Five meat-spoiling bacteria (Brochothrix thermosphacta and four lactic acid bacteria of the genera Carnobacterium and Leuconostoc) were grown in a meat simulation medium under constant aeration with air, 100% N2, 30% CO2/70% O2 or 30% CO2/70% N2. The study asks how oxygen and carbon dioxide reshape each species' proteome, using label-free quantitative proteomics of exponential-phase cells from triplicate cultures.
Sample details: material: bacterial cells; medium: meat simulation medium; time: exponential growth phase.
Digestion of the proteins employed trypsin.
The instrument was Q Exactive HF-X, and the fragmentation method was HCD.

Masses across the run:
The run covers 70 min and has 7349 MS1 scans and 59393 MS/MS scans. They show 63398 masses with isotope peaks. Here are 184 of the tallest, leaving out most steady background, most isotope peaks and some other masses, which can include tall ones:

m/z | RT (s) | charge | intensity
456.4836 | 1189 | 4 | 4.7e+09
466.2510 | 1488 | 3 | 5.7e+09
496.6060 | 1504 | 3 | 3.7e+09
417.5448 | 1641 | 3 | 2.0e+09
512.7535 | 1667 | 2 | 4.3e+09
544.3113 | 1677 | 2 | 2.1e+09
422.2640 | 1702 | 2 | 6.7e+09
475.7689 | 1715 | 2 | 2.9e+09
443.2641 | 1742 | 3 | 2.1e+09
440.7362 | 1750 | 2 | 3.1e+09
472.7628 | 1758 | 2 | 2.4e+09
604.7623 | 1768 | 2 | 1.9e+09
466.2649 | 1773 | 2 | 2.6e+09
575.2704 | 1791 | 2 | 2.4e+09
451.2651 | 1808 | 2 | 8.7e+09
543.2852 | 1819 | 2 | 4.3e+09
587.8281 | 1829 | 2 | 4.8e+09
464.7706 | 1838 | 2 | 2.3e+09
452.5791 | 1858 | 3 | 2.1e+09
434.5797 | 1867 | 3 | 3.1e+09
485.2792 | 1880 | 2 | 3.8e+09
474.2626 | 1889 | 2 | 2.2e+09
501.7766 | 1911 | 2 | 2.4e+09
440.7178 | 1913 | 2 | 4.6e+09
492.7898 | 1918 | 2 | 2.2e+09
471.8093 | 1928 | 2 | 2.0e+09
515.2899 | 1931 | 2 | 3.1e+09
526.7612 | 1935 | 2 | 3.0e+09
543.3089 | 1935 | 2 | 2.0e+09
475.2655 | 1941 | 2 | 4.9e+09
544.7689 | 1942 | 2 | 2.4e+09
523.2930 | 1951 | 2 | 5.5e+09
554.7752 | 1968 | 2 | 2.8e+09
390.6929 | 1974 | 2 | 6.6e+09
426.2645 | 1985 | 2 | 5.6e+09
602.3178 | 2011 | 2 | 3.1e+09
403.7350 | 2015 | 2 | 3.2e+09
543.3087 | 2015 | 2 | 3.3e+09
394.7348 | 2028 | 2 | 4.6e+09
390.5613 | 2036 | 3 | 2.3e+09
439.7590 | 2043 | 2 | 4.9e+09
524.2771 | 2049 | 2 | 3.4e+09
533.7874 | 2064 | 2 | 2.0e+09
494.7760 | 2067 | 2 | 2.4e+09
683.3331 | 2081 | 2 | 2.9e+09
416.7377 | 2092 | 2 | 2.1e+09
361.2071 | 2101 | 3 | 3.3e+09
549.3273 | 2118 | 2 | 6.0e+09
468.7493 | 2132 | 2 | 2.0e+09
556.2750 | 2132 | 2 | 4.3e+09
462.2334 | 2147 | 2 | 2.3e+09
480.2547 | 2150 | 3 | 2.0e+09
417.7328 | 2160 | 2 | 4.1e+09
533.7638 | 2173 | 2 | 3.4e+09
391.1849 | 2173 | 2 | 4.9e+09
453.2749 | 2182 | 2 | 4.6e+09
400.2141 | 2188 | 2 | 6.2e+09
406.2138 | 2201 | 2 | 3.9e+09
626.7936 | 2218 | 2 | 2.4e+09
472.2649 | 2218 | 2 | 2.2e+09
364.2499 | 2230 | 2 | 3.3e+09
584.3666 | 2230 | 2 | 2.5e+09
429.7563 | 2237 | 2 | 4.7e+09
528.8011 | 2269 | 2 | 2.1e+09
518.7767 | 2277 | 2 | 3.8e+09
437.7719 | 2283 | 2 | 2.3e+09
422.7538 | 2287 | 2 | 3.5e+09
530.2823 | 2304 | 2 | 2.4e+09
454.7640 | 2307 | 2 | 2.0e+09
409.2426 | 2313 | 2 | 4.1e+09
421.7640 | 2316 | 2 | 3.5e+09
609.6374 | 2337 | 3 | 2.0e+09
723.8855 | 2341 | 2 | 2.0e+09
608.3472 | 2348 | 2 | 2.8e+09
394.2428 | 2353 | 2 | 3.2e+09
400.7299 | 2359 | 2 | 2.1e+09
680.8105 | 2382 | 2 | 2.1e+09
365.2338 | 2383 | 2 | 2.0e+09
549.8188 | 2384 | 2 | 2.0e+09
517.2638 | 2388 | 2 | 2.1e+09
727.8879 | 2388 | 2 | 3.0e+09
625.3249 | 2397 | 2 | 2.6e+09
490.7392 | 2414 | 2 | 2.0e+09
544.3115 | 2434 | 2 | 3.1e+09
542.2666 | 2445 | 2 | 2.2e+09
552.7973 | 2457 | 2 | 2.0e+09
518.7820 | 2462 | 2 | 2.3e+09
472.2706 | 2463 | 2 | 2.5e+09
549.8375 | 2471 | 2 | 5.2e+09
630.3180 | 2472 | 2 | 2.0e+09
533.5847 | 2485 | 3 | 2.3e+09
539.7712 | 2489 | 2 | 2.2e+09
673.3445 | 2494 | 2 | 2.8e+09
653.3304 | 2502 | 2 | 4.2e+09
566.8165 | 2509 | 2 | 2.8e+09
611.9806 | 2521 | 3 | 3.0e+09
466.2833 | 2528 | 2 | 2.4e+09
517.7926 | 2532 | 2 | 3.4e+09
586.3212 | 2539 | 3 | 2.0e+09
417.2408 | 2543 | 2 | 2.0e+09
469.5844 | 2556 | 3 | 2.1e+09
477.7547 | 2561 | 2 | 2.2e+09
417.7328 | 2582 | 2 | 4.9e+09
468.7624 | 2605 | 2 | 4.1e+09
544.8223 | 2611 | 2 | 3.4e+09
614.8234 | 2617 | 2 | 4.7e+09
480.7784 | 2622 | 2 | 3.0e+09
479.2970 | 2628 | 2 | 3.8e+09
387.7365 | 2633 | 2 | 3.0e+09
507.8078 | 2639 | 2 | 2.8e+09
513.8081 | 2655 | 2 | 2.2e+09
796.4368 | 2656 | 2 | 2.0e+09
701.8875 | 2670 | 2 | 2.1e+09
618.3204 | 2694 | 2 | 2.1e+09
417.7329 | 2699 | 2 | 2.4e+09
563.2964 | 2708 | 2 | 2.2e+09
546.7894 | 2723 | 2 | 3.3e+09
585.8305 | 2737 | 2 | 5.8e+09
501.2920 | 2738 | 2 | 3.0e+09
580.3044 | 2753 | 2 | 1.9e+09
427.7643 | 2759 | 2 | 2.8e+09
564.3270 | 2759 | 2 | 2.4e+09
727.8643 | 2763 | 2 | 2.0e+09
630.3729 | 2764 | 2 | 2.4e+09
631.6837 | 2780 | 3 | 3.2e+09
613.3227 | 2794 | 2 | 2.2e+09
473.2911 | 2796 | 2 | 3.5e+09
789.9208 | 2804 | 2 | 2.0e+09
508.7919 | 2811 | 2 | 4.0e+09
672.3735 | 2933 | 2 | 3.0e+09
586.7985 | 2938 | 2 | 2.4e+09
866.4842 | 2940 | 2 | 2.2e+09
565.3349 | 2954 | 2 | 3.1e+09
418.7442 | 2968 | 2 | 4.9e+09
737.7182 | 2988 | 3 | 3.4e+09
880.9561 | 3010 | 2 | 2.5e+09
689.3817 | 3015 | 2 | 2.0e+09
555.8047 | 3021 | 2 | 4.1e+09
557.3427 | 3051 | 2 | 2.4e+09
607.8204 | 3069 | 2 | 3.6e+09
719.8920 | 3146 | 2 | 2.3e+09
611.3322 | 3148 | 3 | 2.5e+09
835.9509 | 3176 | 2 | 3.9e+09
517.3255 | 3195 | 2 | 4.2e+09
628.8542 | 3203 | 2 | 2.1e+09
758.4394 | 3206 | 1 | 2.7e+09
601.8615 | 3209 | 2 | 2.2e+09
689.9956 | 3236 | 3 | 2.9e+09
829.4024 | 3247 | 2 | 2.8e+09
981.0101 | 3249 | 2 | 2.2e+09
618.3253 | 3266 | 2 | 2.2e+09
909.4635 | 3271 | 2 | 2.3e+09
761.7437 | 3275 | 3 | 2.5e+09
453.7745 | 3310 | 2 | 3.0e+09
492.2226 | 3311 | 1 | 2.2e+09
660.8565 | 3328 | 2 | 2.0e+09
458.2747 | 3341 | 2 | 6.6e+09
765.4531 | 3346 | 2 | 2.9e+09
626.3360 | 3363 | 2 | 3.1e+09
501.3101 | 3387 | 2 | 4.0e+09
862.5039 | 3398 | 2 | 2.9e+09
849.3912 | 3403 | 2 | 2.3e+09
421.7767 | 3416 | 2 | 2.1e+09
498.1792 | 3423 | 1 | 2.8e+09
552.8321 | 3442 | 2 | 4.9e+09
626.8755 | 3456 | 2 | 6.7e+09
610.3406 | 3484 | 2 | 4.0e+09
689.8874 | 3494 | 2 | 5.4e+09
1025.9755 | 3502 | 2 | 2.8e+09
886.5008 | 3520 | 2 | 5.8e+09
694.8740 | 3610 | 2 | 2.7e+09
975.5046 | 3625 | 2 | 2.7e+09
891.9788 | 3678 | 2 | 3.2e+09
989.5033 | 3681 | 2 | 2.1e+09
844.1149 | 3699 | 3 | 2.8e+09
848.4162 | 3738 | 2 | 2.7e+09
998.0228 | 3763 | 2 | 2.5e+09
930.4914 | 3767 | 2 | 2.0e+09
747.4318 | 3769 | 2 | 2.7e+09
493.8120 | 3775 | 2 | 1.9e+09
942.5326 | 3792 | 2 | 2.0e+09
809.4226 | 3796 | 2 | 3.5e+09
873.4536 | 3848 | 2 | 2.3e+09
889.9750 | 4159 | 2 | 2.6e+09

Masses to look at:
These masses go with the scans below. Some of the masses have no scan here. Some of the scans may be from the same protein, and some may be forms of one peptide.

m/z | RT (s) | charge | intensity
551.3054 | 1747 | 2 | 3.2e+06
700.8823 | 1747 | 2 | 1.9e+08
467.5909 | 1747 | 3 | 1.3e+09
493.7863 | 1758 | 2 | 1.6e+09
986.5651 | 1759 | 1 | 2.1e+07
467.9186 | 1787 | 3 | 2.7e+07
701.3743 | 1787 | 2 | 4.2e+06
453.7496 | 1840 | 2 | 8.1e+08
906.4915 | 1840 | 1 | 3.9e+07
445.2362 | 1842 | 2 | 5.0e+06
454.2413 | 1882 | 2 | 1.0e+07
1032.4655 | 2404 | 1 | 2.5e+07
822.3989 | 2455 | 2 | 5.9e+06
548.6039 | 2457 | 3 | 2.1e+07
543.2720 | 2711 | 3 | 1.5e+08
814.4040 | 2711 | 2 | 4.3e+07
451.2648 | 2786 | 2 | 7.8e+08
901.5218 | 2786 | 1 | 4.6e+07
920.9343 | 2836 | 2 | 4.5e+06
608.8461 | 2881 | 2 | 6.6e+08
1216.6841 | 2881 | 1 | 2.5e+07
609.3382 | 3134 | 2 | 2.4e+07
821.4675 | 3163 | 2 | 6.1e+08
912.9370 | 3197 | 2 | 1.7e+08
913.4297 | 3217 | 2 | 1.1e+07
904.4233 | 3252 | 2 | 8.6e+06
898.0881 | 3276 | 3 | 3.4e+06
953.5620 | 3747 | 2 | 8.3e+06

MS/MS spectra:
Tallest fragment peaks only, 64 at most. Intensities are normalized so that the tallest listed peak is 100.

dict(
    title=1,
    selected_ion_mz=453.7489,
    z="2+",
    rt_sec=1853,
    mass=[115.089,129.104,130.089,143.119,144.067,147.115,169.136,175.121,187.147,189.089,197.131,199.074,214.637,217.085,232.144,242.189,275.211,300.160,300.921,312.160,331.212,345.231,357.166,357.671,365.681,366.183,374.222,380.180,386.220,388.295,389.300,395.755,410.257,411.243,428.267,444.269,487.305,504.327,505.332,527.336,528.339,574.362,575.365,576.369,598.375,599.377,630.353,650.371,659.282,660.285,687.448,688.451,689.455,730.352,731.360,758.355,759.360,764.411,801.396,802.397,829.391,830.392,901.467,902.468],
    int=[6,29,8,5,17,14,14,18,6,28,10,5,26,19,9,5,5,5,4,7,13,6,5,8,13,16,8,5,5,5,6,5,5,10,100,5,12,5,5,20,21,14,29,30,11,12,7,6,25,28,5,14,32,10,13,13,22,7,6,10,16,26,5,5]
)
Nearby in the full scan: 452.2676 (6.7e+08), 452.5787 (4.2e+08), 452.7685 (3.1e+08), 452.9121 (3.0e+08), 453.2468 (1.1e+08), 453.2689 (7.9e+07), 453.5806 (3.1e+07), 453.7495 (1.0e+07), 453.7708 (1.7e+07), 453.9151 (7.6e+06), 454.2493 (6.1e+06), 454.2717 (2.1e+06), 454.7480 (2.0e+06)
Candidate sequences: {"AANYLAQR": 0.90}
Source protein: Phosphoenolpyruvate-protein phosphotransferase (ptsP, A0A9Q3SWL9)
Explained peaks: {"y1": 175.121, "y3": 374.222, "y4": 487.305, "y5": 650.371, "y6": 764.411, "a2": 115.089}

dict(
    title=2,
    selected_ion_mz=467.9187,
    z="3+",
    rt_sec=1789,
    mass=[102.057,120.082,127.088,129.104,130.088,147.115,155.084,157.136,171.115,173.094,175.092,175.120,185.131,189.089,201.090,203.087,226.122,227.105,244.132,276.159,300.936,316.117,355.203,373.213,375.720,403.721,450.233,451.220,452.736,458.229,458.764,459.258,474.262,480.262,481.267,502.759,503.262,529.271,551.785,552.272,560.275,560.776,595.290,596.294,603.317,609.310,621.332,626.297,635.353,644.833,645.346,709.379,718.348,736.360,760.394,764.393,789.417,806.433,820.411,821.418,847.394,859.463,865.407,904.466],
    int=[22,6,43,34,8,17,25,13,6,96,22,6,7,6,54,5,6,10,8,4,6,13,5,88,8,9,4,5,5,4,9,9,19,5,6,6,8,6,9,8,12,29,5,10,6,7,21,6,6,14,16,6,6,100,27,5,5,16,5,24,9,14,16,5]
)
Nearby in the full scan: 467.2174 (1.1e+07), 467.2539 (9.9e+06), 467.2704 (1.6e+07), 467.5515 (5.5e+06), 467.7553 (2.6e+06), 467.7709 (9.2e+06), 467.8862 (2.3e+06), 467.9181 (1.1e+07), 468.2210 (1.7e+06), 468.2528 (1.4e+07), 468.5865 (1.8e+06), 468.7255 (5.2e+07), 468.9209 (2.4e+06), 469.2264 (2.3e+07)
Candidate sequences: {"IADDKVN(+0.98)AEQAVK": 0.75, "IADDKVNAEQ(+0.98)AVK": 0.10}
These differ only in where the modification sits.
Source protein: Phosphoenolpyruvate-protein phosphotransferase (ptsP, A0A9Q3SWL9)
Explained peaks, assuming the first: {"y1": 147.115, "y7": 760.394, "y8": 859.463, "y11^2": 609.310, "y12^2": 644.833, "b2": 185.131, "y1-H2O": 129.104, "y1-NH3": 130.088, "a2": 157.136, "Imm-E": 102.057}

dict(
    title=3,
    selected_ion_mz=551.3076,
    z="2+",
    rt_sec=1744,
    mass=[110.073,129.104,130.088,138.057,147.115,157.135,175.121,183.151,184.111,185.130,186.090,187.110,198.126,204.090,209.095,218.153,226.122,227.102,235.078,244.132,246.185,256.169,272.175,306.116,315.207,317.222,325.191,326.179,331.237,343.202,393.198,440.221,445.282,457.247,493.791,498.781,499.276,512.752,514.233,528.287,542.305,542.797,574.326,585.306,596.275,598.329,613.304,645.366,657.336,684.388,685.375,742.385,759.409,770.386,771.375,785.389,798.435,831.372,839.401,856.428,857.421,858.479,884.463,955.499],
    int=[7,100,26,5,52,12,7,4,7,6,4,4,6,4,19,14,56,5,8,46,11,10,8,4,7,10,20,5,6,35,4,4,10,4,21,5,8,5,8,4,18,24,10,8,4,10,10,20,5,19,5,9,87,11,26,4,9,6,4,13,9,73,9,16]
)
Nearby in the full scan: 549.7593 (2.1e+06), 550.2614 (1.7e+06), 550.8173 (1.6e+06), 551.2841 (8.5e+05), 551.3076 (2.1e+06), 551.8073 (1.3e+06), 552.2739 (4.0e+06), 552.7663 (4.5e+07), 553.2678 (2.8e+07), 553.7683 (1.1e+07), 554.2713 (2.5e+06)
Candidate sequences: {"DKVNAEQAVK": 0.99}
Source protein: Phosphoenolpyruvate-protein phosphotransferase (ptsP, A0A9Q3SWL9)
Explained peaks: {"y1": 147.115, "y2": 246.185, "y3": 317.222, "y4": 445.282, "y5": 574.326, "y6": 645.366, "y7": 759.409, "y8": 858.479, "y9^2": 493.791, "b2": 244.132, "b3": 343.202, "b4": 457.247, "b5": 528.287, "b7": 785.389, "b7^2": 393.198, "b8": 856.428, "b9": 955.499, "y1-H2O": 129.104, "y1-NH3": 130.088, "y7-NH3": 742.385, "b2-H2O": 226.122, "b2-NH3": 227.102, "b3-H2O": 325.191, "b3-NH3": 326.179, "b4-NH3": 440.221, "b8-NH3": 839.401, "a3": 315.207, "precursor-H2O^2": 542.305, "precursor-NH3^2": 542.797, "NA internal": 186.090}

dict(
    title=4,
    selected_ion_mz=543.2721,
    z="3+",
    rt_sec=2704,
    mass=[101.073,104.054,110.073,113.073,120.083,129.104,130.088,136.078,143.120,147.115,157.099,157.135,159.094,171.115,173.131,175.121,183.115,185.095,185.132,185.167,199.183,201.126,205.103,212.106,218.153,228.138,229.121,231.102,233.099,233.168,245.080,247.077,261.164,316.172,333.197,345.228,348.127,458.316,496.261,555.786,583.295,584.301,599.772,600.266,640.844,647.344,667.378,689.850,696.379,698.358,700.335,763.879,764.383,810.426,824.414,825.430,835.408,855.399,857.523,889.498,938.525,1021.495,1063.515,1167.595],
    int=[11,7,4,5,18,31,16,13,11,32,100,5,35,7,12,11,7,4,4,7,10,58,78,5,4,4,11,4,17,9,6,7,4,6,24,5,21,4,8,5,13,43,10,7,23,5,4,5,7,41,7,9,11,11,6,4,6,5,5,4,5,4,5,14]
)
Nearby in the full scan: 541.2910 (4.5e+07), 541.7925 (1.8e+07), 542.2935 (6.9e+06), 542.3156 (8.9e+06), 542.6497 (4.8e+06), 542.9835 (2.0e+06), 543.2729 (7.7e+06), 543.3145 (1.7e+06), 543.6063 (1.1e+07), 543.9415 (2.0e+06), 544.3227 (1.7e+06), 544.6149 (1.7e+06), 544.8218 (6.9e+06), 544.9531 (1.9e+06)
Candidate sequences: {"TMDIGGDKNLSYWK": 0.99}
Source protein: Phosphoenolpyruvate-protein phosphotransferase (ptsP, A0A9Q3SWL9)
Explained peaks: {"y1": 147.115, "y2": 333.197, "y3": 496.261, "y4": 583.295, "y5": 696.379, "y6": 810.426, "y7": 938.525, "y9^2": 555.786, "y10": 1167.595, "y10^2": 584.301, "y11^2": 640.844, "y12^2": 698.358, "y13^2": 763.879, "b2": 233.099, "b3": 348.127, "y1-H2O": 129.104, "y1-NH3": 130.088, "y2-NH3": 316.172, "y12-NH3^2": 689.850, "a2": 205.103, "IG-CO internal": 143.120, "IG internal": 171.115, "LS-CO internal": 173.131, "LS-H2O internal": 183.115, "LS internal": 201.126, "NL internal": 228.138, "DI internal": 229.121, "MD internal": 247.077, "Imm-M": 104.054, "Imm-Y": 136.078, "Imm-W": 159.094, "y13^2+i": 764.383}

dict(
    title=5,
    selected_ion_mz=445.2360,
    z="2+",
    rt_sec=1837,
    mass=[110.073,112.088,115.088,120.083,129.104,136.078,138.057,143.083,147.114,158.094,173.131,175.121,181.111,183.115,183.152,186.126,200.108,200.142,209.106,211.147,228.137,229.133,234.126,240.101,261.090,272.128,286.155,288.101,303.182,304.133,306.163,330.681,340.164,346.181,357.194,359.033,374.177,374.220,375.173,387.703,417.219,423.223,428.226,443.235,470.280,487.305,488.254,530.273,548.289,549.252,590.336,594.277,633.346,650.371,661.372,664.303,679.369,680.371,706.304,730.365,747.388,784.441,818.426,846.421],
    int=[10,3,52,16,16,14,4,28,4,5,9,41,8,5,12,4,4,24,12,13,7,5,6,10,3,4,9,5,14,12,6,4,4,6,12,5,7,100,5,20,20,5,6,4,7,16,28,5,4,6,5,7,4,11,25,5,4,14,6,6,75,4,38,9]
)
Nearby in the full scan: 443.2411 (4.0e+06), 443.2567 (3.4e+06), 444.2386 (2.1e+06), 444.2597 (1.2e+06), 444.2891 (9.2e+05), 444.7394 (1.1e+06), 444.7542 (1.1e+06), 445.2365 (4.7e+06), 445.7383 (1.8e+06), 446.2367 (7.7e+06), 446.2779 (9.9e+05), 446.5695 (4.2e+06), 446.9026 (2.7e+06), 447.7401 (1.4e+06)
Compared with scan 1, this peptide measures about 17.03 Da lighter. The peaks in common include that scan's y1, y3, y4 and y5. Shifted by that mass: scan 1's y6 to 747.388.
Candidate sequences: {"AAN(-17.03)YLAQR": 0.90}
Source protein: Phosphoenolpyruvate-protein phosphotransferase (ptsP, A0A9Q3SWL9)
Explained peaks: {"y1": 175.121, "y2": 303.182, "y3": 374.220, "y4": 487.305, "y5": 650.371, "y6": 747.388, "y7": 818.426, "b2": 143.083, "b3": 240.101, "y1-NH3": 158.094, "y2-NH3": 286.155, "y3-NH3": 357.194, "y4-NH3": 470.280, "y5-NH3": 633.346, "y6-NH3": 730.365, "a2": 115.088, "N(-17.03)Y internal": 261.090, "N(-17.03)YL internal": 374.177, "Imm-R-NH3": 112.088, "Imm-Y": 136.078}

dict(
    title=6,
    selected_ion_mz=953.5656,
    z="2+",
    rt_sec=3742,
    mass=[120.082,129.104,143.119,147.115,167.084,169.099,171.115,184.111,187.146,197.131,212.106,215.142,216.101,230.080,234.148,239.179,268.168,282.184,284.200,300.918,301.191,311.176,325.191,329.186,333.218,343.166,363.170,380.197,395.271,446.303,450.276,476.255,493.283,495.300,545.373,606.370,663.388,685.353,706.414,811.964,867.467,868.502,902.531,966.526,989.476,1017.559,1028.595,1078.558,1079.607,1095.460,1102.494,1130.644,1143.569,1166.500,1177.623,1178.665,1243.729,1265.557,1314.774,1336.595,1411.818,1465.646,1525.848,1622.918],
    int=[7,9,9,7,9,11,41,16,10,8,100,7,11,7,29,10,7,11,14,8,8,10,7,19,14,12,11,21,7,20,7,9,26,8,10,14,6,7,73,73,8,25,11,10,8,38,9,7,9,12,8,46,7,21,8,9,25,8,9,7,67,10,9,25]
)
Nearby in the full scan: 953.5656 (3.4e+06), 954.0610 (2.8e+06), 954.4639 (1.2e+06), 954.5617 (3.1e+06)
Candidate sequences: {"VALPNPALIDEEVVLVSK": 0.99}
Source protein: Phosphoenolpyruvate-protein phosphotransferase (ptsP, A0A9Q3SWL9)
Explained peaks: {"y1": 147.115, "y2": 234.148, "y3": 333.218, "y4": 446.303, "y5": 545.373, "y8": 902.531, "y9": 1017.559, "y10": 1130.644, "y11": 1243.729, "y12": 1314.774, "y13": 1411.818, "y13^2": 706.414, "y15": 1622.918, "y15^2": 811.964, "y16^2": 868.502, "b2": 171.115, "b3": 284.200, "b5": 495.300, "b7": 663.388, "y1-H2O": 129.104, "a2": 143.119, "PA internal": 169.099, "PN-CO internal": 184.111, "PN internal": 212.106, "ALP internal": 282.184, "LPN internal": 325.191, "PNPA internal": 380.197, "PALI internal": 395.271, "PNPAL internal": 493.283, "PNPALI internal": 606.370}

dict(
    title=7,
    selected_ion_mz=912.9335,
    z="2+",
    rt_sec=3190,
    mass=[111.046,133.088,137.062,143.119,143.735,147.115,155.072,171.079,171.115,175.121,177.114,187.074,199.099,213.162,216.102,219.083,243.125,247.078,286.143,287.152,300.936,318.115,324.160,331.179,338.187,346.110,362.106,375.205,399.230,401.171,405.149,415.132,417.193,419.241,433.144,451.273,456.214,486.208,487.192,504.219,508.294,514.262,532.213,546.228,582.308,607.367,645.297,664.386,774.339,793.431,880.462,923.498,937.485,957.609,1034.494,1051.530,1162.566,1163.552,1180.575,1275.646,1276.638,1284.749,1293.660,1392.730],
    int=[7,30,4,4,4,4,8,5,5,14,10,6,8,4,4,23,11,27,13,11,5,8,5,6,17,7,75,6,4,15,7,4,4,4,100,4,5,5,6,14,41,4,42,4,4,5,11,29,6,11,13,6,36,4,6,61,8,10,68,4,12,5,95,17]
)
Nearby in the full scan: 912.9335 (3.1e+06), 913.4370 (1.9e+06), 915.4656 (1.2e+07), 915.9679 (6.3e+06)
Candidate sequences: {"DMDAVLENGSEGVGLYR": 0.99}
Source protein: Phosphoenolpyruvate-protein phosphotransferase (ptsP, A0A9Q3SWL9)
Explained peaks: {"y1": 175.121, "y2": 338.187, "y3": 451.273, "y4": 508.294, "y5": 607.367, "y6": 664.386, "y7": 793.431, "y8": 880.462, "y9": 937.485, "y10": 1051.530, "y11": 1180.575, "y12": 1293.660, "y13": 1392.730, "b2": 247.078, "b3": 362.106, "b4": 433.144, "b5": 532.213, "b6": 645.297, "b7": 774.339, "y10-NH3": 1034.494, "y11-H2O": 1162.566, "y11-NH3": 1163.552, "y12-H2O": 1275.646, "y12-NH3": 1276.638, "b4-H2O": 415.132, "a2": 219.083, "a4": 405.149, "a5": 504.219, "AV-CO internal": 143.119, "AV internal": 171.115, "DA internal": 187.074, "VL internal": 213.162, "DAV internal": 286.143, "MDA internal": 318.115, "DAVL internal": 399.230}

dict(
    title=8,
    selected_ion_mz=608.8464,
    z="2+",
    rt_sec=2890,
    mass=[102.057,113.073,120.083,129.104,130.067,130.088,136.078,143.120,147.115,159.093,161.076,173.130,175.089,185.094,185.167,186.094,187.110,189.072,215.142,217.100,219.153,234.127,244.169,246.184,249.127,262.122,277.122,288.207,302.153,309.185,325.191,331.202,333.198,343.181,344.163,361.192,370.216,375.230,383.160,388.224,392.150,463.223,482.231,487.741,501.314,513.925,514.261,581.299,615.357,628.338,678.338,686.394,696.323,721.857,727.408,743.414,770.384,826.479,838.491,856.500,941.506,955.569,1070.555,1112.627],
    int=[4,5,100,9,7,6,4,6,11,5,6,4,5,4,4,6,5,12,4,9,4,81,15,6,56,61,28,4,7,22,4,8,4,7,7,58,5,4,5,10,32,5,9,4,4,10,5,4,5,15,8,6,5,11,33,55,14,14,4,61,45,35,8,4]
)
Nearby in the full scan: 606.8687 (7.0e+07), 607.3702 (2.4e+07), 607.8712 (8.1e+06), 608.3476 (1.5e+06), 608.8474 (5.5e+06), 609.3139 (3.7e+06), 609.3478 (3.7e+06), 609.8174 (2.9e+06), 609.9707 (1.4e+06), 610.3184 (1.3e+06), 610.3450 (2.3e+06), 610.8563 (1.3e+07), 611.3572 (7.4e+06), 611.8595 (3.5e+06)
Candidate sequences: {"NFVLGANIGSPK": 0.99}
Source protein: Phosphoenolpyruvate-protein phosphotransferase (ptsP, A0A9Q3SWL9)
Explained peaks: {"y1": 147.115, "y2": 244.169, "y3": 331.202, "y4": 388.224, "y5": 501.314, "y6": 615.357, "y7": 686.394, "y8": 743.414, "y9": 856.500, "y10": 955.569, "b2": 262.122, "b3": 361.192, "y1-H2O": 129.104, "y1-NH3": 130.088, "y4-H2O": 370.216, "y9-H2O": 838.491, "b3-H2O": 343.181, "b3-NH3": 344.163, "a2": 234.127, "a3": 333.198, "SP internal": 185.094, "Imm-F": 120.083}

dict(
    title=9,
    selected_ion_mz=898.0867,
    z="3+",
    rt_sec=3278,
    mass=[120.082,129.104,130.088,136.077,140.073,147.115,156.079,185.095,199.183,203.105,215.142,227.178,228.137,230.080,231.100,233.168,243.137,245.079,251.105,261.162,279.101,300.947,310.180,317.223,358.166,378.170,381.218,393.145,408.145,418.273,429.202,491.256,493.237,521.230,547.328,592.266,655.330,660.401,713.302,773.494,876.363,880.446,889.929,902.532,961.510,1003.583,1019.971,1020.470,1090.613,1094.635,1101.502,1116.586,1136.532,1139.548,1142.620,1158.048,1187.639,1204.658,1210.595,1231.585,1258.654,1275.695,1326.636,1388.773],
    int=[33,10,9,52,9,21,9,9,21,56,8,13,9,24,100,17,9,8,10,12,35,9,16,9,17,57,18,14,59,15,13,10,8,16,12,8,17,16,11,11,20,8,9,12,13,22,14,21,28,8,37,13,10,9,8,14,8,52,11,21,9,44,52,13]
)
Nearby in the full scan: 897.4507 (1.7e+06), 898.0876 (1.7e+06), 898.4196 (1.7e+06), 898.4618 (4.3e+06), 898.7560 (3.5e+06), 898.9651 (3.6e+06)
Candidate sequences: {"TEFLYMESDHLPTEDEQFVAYK": 0.90}
Source protein: Phosphoenolpyruvate-protein phosphotransferase (ptsP, A0A9Q3SWL9)
Explained peaks: {"y1": 147.115, "y2": 310.180, "y3": 381.218, "y11": 1326.636, "y15^2": 889.929, "y17^2": 1019.971, "y18^2": 1101.502, "y19^2": 1158.048, "y20^2": 1231.585, "b2": 231.100, "b3": 378.170, "b4": 491.256, "y1-H2O": 129.104, "y1-NH3": 130.088, "a2": 203.105, "FL-CO internal": 233.168, "ED internal": 245.079, "FL internal": 261.162, "Imm-F": 120.082, "Imm-Y": 136.077, "y17^2+i": 1020.470}
Probably mixed in: YDELANSTEILETGIK/2 at m/z 898.46, with b2 279.101, y3 317.223, b3 408.145, y4 418.273, b4 521.230, b5 592.266, y6 660.401, y8 902.532, y9 1003.583, y10 1090.613, b10 1136.532, y11 1204.658, y12 1275.695, y13 1388.773

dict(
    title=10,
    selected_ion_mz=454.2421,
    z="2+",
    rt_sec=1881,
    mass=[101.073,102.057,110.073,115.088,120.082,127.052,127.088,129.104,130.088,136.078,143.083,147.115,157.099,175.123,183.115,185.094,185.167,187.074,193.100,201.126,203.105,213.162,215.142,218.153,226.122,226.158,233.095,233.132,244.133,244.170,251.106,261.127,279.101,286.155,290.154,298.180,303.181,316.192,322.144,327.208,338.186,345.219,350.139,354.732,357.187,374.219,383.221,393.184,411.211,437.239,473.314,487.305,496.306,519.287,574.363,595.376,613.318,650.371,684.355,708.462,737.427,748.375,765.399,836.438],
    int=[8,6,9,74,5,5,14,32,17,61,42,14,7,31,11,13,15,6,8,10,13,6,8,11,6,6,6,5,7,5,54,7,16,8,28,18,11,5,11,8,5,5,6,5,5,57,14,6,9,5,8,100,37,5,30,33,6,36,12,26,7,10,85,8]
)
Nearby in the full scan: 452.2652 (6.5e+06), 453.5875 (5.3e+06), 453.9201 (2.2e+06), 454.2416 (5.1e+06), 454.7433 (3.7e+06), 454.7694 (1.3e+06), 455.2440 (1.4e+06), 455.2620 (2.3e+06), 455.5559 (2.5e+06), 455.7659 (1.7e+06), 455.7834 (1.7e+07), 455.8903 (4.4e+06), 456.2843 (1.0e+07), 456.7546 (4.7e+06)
Against scan 1, the neutral mass is about 0.99 Da heavier. Recurring here: that scan's y1, y3, y4 and y5. Shifted by that mass: that scan's y6 to 765.399.
Candidate sequences: {"AAN(+0.98)YLAQR": 0.99}
Source protein: Phosphoenolpyruvate-protein phosphotransferase (ptsP, A0A9Q3SWL9)
Explained peaks: {"y1": 175.123, "y2": 303.181, "y3": 374.219, "y4": 487.305, "y5": 650.371, "y6": 765.399, "y7": 836.438, "b2": 143.083, "y2-NH3": 286.155, "y6-NH3": 748.375, "a2": 115.088, "AN(+0.98) internal": 187.074, "N(+0.98)Y-CO internal": 251.106, "N(+0.98)Y internal": 279.101, "AN(+0.98)Y internal": 350.139, "Imm-Q": 101.073, "Imm-Y": 136.078}

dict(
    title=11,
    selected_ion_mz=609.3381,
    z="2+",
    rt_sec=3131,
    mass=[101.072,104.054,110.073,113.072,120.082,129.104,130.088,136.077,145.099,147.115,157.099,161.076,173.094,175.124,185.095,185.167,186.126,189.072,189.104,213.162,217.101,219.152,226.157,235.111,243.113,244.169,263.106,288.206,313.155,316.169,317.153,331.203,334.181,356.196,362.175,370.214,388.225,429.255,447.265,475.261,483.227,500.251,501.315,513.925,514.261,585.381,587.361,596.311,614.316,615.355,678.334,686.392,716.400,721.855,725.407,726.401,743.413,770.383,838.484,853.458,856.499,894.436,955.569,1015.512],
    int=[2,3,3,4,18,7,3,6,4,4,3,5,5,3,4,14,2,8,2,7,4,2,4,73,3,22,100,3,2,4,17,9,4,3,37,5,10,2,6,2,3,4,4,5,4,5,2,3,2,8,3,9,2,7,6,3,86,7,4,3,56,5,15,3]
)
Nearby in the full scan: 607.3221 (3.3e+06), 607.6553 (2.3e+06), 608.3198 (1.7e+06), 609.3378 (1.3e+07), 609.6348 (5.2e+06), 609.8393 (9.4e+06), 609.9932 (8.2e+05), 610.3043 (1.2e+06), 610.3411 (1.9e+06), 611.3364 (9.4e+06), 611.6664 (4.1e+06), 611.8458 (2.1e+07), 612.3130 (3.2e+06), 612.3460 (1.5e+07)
Compared with scan 8, this peptide measures about 0.98 Da heavier. The peaks in common include that scan's y2, y3, y4, y6, y7, y8, y9 and y10. Moved by the same mass: that scan's b2 to 263.106, b3 to 362.175.
Candidate sequences: {"N(+0.98)FVLGANIGSPK": 0.98}
Source protein: Phosphoenolpyruvate-protein phosphotransferase (ptsP, A0A9Q3SWL9)
Explained peaks: {"y1": 147.115, "y2": 244.169, "y3": 331.203, "y4": 388.225, "y6": 615.355, "y7": 686.392, "y8": 743.413, "y9": 856.499, "y10": 955.569, "b2": 263.106, "b3": 362.175, "b4": 475.261, "y1-H2O": 129.104, "y1-NH3": 130.088, "y2-H2O": 226.157, "y4-H2O": 370.214, "y8-H2O": 725.407, "y9-H2O": 838.484, "a2": 235.111, "a3": 334.181, "a4": 447.265, "SP-CO internal": 157.099, "SP internal": 185.095, "VL-CO internal": 185.167, "VL internal": 213.162, "GAN internal": 243.113, "LGAN internal": 356.196, "Imm-F": 120.082}

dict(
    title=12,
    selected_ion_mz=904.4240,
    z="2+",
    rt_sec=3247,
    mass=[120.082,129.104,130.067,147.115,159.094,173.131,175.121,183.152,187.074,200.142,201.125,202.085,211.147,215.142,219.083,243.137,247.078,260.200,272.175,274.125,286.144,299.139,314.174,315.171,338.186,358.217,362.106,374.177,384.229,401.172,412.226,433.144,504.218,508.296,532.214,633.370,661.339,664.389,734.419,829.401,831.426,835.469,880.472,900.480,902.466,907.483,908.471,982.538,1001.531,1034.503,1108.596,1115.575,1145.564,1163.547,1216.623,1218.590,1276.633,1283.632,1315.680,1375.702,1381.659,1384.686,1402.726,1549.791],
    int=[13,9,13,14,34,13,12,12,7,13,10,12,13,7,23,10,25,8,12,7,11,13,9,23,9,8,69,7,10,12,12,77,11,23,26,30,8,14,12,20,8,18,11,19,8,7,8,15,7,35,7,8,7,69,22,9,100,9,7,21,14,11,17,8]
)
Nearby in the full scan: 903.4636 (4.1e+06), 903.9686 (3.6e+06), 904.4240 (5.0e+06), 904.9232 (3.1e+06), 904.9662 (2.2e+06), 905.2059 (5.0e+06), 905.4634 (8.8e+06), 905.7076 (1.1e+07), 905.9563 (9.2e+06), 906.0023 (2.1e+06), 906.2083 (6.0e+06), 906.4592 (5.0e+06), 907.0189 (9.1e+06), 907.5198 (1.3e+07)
Relative to scan 7, the neutral mass is about 17.02 Da lighter. Recurring here: scan 7's b3, b4, b5, y1, y2, y4, y6 and y8. Moved by the same mass: that scan's y10 to 1034.503, y11 to 1163.547, y12 to 1276.633, y13 to 1375.702.
Candidate sequences: {"DMDAVLEN(-17.03)GSEGVGLYR": 0.75}
Source protein: Phosphoenolpyruvate-protein phosphotransferase (ptsP, A0A9Q3SWL9), if the peptide is right
Explained peaks: {"y1": 175.121, "y2": 338.186, "y4": 508.296, "y6": 664.389, "y8": 880.472, "y10": 1034.503, "y11": 1163.547, "y12": 1276.633, "y13": 1375.702, "b2": 247.078, "b3": 362.106, "b4": 433.144, "b5": 532.214, "a2": 219.083, "a5": 504.218, "DA internal": 187.074, "LE-CO internal": 215.142, "LE internal": 243.137, "DAV internal": 286.144}

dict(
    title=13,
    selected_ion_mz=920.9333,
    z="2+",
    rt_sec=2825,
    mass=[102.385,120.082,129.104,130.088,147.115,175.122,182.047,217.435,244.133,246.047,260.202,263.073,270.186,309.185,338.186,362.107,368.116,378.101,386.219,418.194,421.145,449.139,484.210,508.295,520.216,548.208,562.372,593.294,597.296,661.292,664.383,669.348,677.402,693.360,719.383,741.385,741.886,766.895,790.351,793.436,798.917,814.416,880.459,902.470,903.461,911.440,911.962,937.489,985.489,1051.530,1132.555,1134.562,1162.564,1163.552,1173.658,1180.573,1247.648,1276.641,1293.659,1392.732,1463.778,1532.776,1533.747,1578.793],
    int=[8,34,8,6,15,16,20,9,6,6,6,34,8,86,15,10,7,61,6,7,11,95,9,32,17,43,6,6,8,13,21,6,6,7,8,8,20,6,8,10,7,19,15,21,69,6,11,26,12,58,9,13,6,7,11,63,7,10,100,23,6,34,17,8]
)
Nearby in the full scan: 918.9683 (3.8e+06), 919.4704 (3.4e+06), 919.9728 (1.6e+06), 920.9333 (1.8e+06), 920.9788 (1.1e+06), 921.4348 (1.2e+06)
Against scan 7, the neutral mass is about 16.00 Da heavier. Shared peaks include that scan's y6, y7, y8, y9, y10, y11, y12 and y13. Moved by the same mass: that scan's b2 to 263.073, b3 to 378.101, b4 to 449.139, b5 to 548.208, b6 to 661.292.
Candidate sequences: {"DM(+15.99)DAVLENGSEGVGLYR": 0.99}
Source protein: Phosphoenolpyruvate-protein phosphotransferase (ptsP, A0A9Q3SWL9)
Explained peaks: {"y1": 175.122, "y2": 338.186, "y4": 508.295, "y6": 664.383, "y7": 793.436, "y8": 880.459, "y9": 937.489, "y10": 1051.530, "y11": 1180.573, "y12": 1293.659, "y13": 1392.732, "y14": 1463.778, "y15": 1578.793, "b2": 263.073, "b3": 378.101, "b4": 449.139, "b5": 548.208, "b6": 661.292, "y11-H2O": 1162.564, "y11-NH3": 1163.552, "y12-NH3": 1276.641, "b5-CH4SO": 484.210, "b6-CH4SO": 597.296, "a4": 421.145, "a5": 520.216, "VGL internal": 270.186}

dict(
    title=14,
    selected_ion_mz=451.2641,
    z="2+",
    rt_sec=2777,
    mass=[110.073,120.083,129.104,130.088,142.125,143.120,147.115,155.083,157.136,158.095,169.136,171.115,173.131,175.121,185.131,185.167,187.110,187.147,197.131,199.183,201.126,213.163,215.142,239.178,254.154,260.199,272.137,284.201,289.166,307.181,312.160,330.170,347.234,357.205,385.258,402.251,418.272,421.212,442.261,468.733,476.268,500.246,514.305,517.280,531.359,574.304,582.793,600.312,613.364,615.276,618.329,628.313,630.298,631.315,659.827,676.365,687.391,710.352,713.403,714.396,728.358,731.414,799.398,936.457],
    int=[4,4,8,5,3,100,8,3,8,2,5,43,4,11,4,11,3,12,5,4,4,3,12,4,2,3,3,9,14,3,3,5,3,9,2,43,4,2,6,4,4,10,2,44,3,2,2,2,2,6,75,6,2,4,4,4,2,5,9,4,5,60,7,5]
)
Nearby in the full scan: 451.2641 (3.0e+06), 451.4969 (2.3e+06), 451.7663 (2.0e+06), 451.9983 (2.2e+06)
Candidate sequences: {"GILTDLGGR": 0.99}
Source protein: Phosphoenolpyruvate-protein phosphotransferase (ptsP, A0A9Q3SWL9)
Explained peaks: {"y1": 175.121, "y3": 289.166, "y4": 402.251, "y5": 517.280, "y6": 618.329, "y7": 731.414, "b2": 171.115, "b3": 284.201, "b6": 613.364, "y1-NH3": 158.095, "y3-NH3": 272.137, "y7-H2O": 713.403, "y7-H2O^2": 357.205, "a2": 143.120, "precursor-H2O^2": 442.261, "LT-CO internal": 187.147, "LT-H2O internal": 197.131, "LT internal": 215.142, "LTD-H2O internal": 312.160, "LTD internal": 330.170}

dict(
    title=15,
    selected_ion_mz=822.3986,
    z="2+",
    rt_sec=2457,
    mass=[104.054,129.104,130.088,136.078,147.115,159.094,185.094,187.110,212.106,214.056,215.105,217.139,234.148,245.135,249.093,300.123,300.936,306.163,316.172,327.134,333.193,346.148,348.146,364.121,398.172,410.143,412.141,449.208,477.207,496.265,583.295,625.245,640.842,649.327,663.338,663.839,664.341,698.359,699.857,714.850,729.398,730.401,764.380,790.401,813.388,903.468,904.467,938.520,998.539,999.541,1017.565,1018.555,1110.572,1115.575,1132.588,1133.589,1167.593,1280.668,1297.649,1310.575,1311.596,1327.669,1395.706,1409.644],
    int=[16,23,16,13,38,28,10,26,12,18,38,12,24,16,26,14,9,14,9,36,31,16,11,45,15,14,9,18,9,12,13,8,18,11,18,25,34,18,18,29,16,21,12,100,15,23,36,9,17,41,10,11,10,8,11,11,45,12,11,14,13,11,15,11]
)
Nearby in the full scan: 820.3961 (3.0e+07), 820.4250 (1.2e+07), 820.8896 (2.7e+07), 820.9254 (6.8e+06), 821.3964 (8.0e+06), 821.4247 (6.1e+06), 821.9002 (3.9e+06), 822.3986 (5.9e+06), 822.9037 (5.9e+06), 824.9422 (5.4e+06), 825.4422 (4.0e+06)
Relative to scan 4, this peptide measures about 15.99 Da heavier. The peaks in common include that scan's y1, y2, y3, y4, y7, y10, y11^2 and y12^2. Shifted by that mass: scan 4's b2 to 249.093, b3 to 364.121.
Candidate sequences: {"TM(+15.99)DIGGDKNLSYWK": 0.99}
Source protein: Phosphoenolpyruvate-protein phosphotransferase (ptsP, A0A9Q3SWL9)
Explained peaks: {"y1": 147.115, "y2": 333.193, "y3": 496.265, "y4": 583.295, "y7": 938.520, "y9": 1110.572, "y10": 1167.593, "y11": 1280.668, "y11^2": 640.842, "y12": 1395.706, "y12^2": 698.359, "b2": 249.093, "b3": 364.121, "b4": 477.207, "b12": 1311.596, "y1-H2O": 129.104, "y1-NH3": 130.088, "y2-NH3": 316.172, "b2-CH4SO": 185.094, "b3-CH4SO": 300.123, "a4": 449.208, "precursor-CH4SO^2": 790.401, "precursor-H2O^2": 813.388, "Imm-M": 104.054, "Imm-Y": 136.078, "Imm-W": 159.094}

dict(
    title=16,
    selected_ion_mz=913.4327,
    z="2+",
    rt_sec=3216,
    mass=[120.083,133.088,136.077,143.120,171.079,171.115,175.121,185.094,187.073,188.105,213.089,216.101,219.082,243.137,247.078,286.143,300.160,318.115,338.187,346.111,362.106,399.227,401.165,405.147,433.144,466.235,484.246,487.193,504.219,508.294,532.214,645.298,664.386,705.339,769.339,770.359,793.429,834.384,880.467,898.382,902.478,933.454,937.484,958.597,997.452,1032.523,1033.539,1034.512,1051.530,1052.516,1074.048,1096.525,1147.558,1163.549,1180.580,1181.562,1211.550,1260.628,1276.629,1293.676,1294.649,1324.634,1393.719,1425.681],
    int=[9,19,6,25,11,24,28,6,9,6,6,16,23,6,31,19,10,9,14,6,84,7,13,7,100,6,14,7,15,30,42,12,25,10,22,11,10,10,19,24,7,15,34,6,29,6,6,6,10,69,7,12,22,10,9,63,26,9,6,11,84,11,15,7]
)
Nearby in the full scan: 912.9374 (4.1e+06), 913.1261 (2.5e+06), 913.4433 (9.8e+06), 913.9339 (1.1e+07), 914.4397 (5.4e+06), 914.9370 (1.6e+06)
Relative to scan 7, this peptide measures about 1.00 Da heavier. Shared peaks include scan 7's b6, y1, y2, y4, y6, y7, y8 and y9. Shifted by that mass: scan 7's y10 to 1052.516, y11 to 1181.562, y12 to 1294.649, y13 to 1393.719.
Candidate sequences: {"DMDAVLEN(+0.98)GSEGVGLYR": 0.98}
Source protein: Phosphoenolpyruvate-protein phosphotransferase (ptsP, A0A9Q3SWL9)
Explained peaks: {"y1": 175.121, "y2": 338.187, "y4": 508.294, "y6": 664.386, "y7": 793.429, "y8": 880.467, "y9": 937.484, "y10": 1052.516, "y11": 1181.562, "y12": 1294.649, "y13": 1393.719, "b2": 247.078, "b3": 362.106, "b4": 433.144, "b5": 532.214, "b6": 645.298, "y10-H2O": 1034.512, "y11-H2O": 1163.549, "y12-H2O": 1276.629, "a2": 219.082, "a4": 405.147, "a5": 504.219, "AV-CO internal": 143.120, "AV internal": 171.115, "DA internal": 187.073, "LE internal": 243.137, "DAV internal": 286.143, "MDA internal": 318.115, "DAVL internal": 399.227, "Imm-Y": 136.077}

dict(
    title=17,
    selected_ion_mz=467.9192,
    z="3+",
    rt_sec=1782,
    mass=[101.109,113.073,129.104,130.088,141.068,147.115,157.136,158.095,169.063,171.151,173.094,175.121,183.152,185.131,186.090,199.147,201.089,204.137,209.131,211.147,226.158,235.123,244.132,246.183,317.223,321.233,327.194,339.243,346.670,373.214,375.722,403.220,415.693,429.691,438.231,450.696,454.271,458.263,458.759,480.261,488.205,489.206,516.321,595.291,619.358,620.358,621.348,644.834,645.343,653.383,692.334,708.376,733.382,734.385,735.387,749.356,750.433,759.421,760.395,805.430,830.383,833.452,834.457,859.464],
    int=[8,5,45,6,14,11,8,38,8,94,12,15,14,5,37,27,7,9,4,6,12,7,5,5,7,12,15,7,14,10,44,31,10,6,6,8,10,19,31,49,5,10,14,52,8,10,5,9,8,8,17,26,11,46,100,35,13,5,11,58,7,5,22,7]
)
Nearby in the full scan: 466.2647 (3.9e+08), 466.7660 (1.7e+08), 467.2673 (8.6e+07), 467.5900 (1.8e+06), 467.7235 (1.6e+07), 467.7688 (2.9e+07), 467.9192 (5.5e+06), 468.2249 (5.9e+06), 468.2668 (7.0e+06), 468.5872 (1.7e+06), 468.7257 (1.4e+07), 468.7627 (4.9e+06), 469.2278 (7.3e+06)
Against scan 3, the neutral mass is about 300.14 Da heavier. Shared peaks include that scan's y1, y2 and y3.
Candidate sequences: {"IADDKVN(+0.98)AEQAVK": 0.65, "IADDKVNAEQ(+0.98)AVK": 0.10}
These differ only in where the modification sits.
Source protein: Phosphoenolpyruvate-protein phosphotransferase (ptsP, A0A9Q3SWL9), if the peptide is right
Explained peaks, assuming the first: {"y1": 147.115, "y2": 246.183, "y3": 317.223, "y7": 760.395, "y8": 859.464, "y12^2": 644.834, "b2": 185.131, "y1-H2O": 129.104, "y1-NH3": 130.088, "a2": 157.136, "Imm-K": 101.109}

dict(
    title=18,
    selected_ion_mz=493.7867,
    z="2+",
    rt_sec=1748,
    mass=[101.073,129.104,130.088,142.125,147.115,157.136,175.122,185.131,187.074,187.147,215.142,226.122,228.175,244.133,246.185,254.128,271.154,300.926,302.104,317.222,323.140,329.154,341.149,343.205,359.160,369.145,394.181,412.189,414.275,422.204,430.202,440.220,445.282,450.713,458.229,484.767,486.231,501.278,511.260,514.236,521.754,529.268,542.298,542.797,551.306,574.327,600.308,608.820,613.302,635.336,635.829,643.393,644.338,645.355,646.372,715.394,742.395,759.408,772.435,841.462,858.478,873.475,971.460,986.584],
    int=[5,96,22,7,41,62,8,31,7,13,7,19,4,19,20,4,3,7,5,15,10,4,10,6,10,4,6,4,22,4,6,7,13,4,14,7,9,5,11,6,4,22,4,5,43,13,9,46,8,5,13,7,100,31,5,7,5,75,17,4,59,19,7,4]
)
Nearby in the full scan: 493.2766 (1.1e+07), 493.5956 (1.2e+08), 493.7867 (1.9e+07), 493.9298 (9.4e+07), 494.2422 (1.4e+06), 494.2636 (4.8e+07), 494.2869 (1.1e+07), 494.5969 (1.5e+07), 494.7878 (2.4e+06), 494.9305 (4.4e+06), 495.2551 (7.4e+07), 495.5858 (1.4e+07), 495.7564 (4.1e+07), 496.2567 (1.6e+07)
Against scan 3, this peptide measures about 115.04 Da lighter. Recurring here: that scan's y1, y2, y3, y4, y5, y7 and y8.
Candidate sequences: {"KVNAEQAVK": 0.90}
Source protein: Phosphoenolpyruvate-protein phosphotransferase (ptsP, A0A9Q3SWL9)
Explained peaks: {"y1": 147.115, "y2": 246.185, "y3": 317.222, "y4": 445.282, "y5": 574.327, "y7": 759.408, "y8": 858.478, "b2": 228.175, "b5": 542.298, "y1-H2O": 129.104, "y1-NH3": 130.088, "Imm-Q": 101.073}

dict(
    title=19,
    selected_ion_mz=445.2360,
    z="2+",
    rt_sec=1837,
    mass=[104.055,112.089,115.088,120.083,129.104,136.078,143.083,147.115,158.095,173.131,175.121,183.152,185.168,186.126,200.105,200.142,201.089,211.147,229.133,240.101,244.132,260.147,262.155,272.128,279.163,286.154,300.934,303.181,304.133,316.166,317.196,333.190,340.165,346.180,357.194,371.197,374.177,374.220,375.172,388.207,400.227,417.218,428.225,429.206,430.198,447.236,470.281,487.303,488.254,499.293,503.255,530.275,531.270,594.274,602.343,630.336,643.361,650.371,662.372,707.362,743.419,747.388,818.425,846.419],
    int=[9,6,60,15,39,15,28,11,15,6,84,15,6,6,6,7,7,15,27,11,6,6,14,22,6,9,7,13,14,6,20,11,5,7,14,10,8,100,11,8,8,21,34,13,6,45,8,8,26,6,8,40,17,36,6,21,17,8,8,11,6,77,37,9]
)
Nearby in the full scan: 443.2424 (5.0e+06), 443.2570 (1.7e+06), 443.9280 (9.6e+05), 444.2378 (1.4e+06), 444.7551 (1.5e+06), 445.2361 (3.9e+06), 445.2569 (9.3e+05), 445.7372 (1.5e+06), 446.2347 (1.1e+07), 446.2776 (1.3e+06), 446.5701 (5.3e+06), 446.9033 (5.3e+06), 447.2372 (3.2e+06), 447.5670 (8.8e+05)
Same precursor as scan 5 and at about the same time. Shared peaks include that scan's b3, y1, y2, y3, y4, y5, y6 and y7.
Candidate sequences: {"AAN(-17.03)YLAQR": 0.75}
Source protein: Phosphoenolpyruvate-protein phosphotransferase (ptsP, A0A9Q3SWL9), if the peptide is right
Explained peaks: {"y1": 175.121, "y2": 303.181, "y3": 374.220, "y4": 487.303, "y5": 650.371, "y6": 747.388, "y7": 818.425, "b2": 143.083, "b3": 240.101, "y1-NH3": 158.095, "y2-NH3": 286.154, "y3-NH3": 357.194, "y4-NH3": 470.281, "a2": 115.088, "AQ internal": 200.105, "N(-17.03)YL internal": 374.177, "Imm-R-NH3": 112.089, "Imm-Y": 136.078}

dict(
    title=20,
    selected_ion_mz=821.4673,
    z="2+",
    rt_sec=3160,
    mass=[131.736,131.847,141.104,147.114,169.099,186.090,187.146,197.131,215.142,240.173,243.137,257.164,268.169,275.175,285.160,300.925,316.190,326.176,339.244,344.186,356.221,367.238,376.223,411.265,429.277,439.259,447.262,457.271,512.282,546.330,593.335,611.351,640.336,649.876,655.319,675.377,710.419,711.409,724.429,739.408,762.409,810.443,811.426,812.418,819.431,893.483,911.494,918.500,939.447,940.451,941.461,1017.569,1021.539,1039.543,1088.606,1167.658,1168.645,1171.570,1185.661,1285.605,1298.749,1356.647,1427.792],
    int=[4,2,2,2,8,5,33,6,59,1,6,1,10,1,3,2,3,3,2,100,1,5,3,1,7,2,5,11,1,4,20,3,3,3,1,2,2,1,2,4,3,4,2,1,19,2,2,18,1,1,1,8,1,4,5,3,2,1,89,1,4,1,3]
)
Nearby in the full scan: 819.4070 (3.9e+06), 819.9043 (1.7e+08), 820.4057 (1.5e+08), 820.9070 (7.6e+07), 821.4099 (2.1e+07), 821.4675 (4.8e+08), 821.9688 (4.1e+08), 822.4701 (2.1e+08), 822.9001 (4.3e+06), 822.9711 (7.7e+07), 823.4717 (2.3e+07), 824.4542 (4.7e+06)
Candidate sequences: {"TLEIPAVVGSEVATQK": 0.99}
Source protein: Phosphoenolpyruvate-protein phosphotransferase (ptsP, A0A9Q3SWL9)
Explained peaks: {"y1": 147.114, "y2": 275.175, "y3": 376.223, "y4": 447.262, "y5": 546.330, "y6": 675.377, "y7": 762.409, "y8": 819.431, "y9": 918.500, "y10": 1017.569, "y11": 1088.606, "y12": 1185.661, "y12^2": 593.335, "y13": 1298.749, "y13^2": 649.876, "y14": 1427.792, "b2": 215.142, "b3": 344.186, "b4": 457.271, "b7": 724.429, "y2-H2O": 257.164, "y12-H2O": 1167.658, "y12-NH3": 1168.645, "b2-H2O": 197.131, "b3-H2O": 326.176, "b4-H2O": 439.259, "a2": 187.146, "a3": 316.190, "a4": 429.277, "PA-CO internal": 141.104, "PA internal": 169.099, "LE internal": 243.137, "PAV internal": 268.169, "LEI internal": 356.221, "PAVV internal": 367.238}

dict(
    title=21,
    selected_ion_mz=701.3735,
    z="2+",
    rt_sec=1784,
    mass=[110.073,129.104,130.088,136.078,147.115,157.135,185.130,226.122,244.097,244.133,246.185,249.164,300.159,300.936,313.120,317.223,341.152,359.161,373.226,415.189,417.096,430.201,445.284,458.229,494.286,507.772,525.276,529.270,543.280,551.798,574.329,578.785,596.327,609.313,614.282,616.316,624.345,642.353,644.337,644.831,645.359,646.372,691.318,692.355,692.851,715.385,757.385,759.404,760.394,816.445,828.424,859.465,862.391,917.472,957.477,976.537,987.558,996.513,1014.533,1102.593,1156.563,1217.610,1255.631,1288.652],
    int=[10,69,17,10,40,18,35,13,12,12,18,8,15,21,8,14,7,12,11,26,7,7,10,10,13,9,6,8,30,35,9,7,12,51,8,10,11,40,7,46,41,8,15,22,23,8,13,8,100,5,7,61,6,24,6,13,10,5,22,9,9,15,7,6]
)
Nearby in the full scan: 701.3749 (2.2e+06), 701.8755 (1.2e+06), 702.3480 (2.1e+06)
Against scan 3, this peptide measures about 300.13 Da heavier. The peaks in common include scan 3's y1, y2, y3, y4, y5 and y6. Shifted by that mass: that scan's b4 to 757.385 (b7 here), b5 to 828.424 (b8 here), b8 to 1156.563 (b11 here), b9 to 1255.631 (b12 here).
Candidate sequences: {"IADDKVN(+0.98)AEQAVK": 0.99}
Source protein: Phosphoenolpyruvate-protein phosphotransferase (ptsP, A0A9Q3SWL9)
Explained peaks: {"y1": 147.115, "y2": 246.185, "y3": 317.223, "y4": 445.284, "y5": 574.329, "y6": 645.359, "y7": 760.394, "y8": 859.465, "y9": 987.558, "y9^2": 494.286, "y10": 1102.593, "y10^2": 551.798, "y11": 1217.610, "y11^2": 609.313, "y12": 1288.652, "y12^2": 644.831, "b2": 185.130, "b3": 300.159, "b4": 415.189, "b5": 543.280, "b6": 642.353, "b7": 757.385, "b8": 828.424, "b9": 957.477, "b11": 1156.563, "b11^2": 578.785, "b12": 1255.631, "y1-H2O": 129.104, "y1-NH3": 130.088, "b5-H2O": 525.276, "b6-H2O": 624.345, "a2": 157.135, "DK internal": 244.133, "DDK internal": 359.161, "ADDK internal": 430.201, "DDKV internal": 458.229}

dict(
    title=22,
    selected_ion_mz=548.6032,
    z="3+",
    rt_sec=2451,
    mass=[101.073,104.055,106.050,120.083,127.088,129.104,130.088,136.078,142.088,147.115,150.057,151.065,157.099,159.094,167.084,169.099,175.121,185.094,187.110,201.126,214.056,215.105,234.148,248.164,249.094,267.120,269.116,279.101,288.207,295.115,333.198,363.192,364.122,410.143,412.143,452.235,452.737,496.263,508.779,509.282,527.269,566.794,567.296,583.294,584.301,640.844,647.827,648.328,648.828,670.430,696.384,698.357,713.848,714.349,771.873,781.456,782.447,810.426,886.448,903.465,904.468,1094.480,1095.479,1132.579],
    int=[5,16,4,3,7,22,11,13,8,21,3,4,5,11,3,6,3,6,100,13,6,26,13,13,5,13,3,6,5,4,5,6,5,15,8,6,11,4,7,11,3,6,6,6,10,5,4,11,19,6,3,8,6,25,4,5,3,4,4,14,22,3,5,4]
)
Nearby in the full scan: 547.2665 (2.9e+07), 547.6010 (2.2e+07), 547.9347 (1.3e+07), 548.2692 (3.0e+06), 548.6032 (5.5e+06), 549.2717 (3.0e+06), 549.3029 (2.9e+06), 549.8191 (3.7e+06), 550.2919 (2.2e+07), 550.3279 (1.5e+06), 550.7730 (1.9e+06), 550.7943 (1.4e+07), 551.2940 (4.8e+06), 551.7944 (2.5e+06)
The same neutral mass as scan 15, in a different charge state and at about the same time. Shared peaks include scan 15's b2, b3, y1, y2, y3, y4, y11^2 and y12^2.
Candidate sequences: {"TM(+15.99)DIGGDKNLSYWK": 0.99}
Source protein: Phosphoenolpyruvate-protein phosphotransferase (ptsP, A0A9Q3SWL9)
Explained peaks: {"y1": 147.115, "y2": 333.198, "y3": 496.263, "y4": 583.294, "y5": 696.384, "y6": 810.426, "y10^2": 584.301, "y11^2": 640.844, "y12^2": 698.357, "y13^2": 771.873, "b2": 249.094, "b3": 364.122, "y1-H2O": 129.104, "y1-NH3": 130.088, "b2-CH4SO": 185.094, "precursor-CH4SO^3": 527.269, "Imm-M": 104.055, "Imm-Y": 136.078, "Imm-W": 159.094}

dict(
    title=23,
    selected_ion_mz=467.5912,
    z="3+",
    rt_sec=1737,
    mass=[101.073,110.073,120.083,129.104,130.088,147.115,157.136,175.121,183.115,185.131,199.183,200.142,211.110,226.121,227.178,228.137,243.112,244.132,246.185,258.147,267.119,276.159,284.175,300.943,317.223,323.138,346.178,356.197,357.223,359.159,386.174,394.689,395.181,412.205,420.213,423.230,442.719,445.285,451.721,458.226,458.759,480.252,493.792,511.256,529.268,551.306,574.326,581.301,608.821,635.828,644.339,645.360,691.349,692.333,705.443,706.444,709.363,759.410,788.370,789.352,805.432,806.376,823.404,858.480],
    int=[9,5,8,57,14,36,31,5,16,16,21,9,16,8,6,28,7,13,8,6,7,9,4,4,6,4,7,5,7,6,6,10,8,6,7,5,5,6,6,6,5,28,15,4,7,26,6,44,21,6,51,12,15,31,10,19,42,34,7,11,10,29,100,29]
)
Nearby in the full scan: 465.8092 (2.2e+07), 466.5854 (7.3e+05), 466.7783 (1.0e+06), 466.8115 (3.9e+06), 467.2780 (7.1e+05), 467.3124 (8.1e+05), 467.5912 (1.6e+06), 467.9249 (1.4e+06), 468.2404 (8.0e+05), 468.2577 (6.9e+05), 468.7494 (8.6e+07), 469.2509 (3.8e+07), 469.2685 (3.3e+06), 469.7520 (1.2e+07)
Compared with scan 21, this peptide measures about 0.98 Da lighter. The peaks in common include scan 21's b2, y1, y2, y3, y4, y5 and y6. Shifted by that mass, divided by the ion's charge: scan 21's y7 to 759.410, y8 to 858.480, y9^2 to 493.792, y10^2 to 551.306, y11^2 to 608.821.
Candidate sequences: {"IADDKVNAEQAVK": 0.99}
Source protein: Phosphoenolpyruvate-protein phosphotransferase (ptsP, A0A9Q3SWL9)
Explained peaks: {"y1": 147.115, "y2": 246.185, "y3": 317.223, "y4": 445.285, "y5": 574.326, "y6": 645.360, "y7": 759.410, "y8": 858.480, "y9^2": 493.792, "y10^2": 551.306, "y11^2": 608.821, "y12^2": 644.339, "b2": 185.131, "y1-H2O": 129.104, "y1-NH3": 130.088, "y12-NH3^2": 635.828, "a2": 157.136, "DDK internal": 359.159, "Imm-Q": 101.073}

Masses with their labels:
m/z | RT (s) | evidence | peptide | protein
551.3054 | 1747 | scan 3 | DKVNAEQAVK | ptsP
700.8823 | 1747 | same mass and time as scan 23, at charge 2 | IADDKVNAEQAVK | ptsP
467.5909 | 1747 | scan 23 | IADDKVNAEQAVK | ptsP
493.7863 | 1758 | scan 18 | KVNAEQAVK | ptsP
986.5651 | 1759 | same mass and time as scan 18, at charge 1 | KVNAEQAVK | ptsP
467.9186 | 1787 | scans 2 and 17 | IADDKVN(+0.98)AEQAVK (site uncertain) | ptsP
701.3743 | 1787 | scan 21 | IADDKVN(+0.98)AEQAVK | ptsP
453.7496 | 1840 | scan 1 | AANYLAQR | ptsP
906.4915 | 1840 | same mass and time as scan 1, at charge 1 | AANYLAQR | ptsP
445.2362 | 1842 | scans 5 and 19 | AAN(-17.03)YLAQR | ptsP
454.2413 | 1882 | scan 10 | AAN(+0.98)YLAQR | ptsP
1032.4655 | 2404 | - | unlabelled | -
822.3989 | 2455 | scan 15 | TM(+15.99)DIGGDKNLSYWK | ptsP
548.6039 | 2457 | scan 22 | TM(+15.99)DIGGDKNLSYWK | ptsP
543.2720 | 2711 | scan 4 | TMDIGGDKNLSYWK | ptsP
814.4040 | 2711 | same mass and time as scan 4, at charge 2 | TMDIGGDKNLSYWK | ptsP
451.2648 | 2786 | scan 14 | GILTDLGGR | ptsP
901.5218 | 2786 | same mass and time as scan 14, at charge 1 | GILTDLGGR | ptsP
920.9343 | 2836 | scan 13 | DM(+15.99)DAVLENGSEGVGLYR | ptsP
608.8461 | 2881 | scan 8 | NFVLGANIGSPK | ptsP
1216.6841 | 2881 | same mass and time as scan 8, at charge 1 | NFVLGANIGSPK | ptsP
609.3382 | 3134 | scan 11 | N(+0.98)FVLGANIGSPK | ptsP
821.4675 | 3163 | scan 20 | TLEIPAVVGSEVATQK | ptsP
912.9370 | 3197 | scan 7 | DMDAVLENGSEGVGLYR | ptsP
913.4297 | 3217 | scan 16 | DMDAVLEN(+0.98)GSEGVGLYR | ptsP
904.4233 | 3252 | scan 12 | DMDAVLEN(-17.03)GSEGVGLYR (uncertain) | ptsP, if the peptide is right
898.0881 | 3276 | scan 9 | TEFLYMESDHLPTEDEQFVAYK | ptsP
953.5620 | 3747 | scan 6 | VALPNPALIDEEVVLVSK | ptsP

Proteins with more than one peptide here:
- Scans 1, 2, 3, 4, 5, 6, 7, 8, 9, 10, 11, 13, 14, 15, 16, 18, 20, 21, 22 and 23: 11 peptides of Phosphoenolpyruvate-protein phosphotransferase (ptsP, A0A9Q3SWL9). These scans cover residues 94-106, 146-163, 180-188, 198-213, 245-252, 270-320 and 335-348 of its 571 residues. Scans 12, 17 and 19 may belong here too.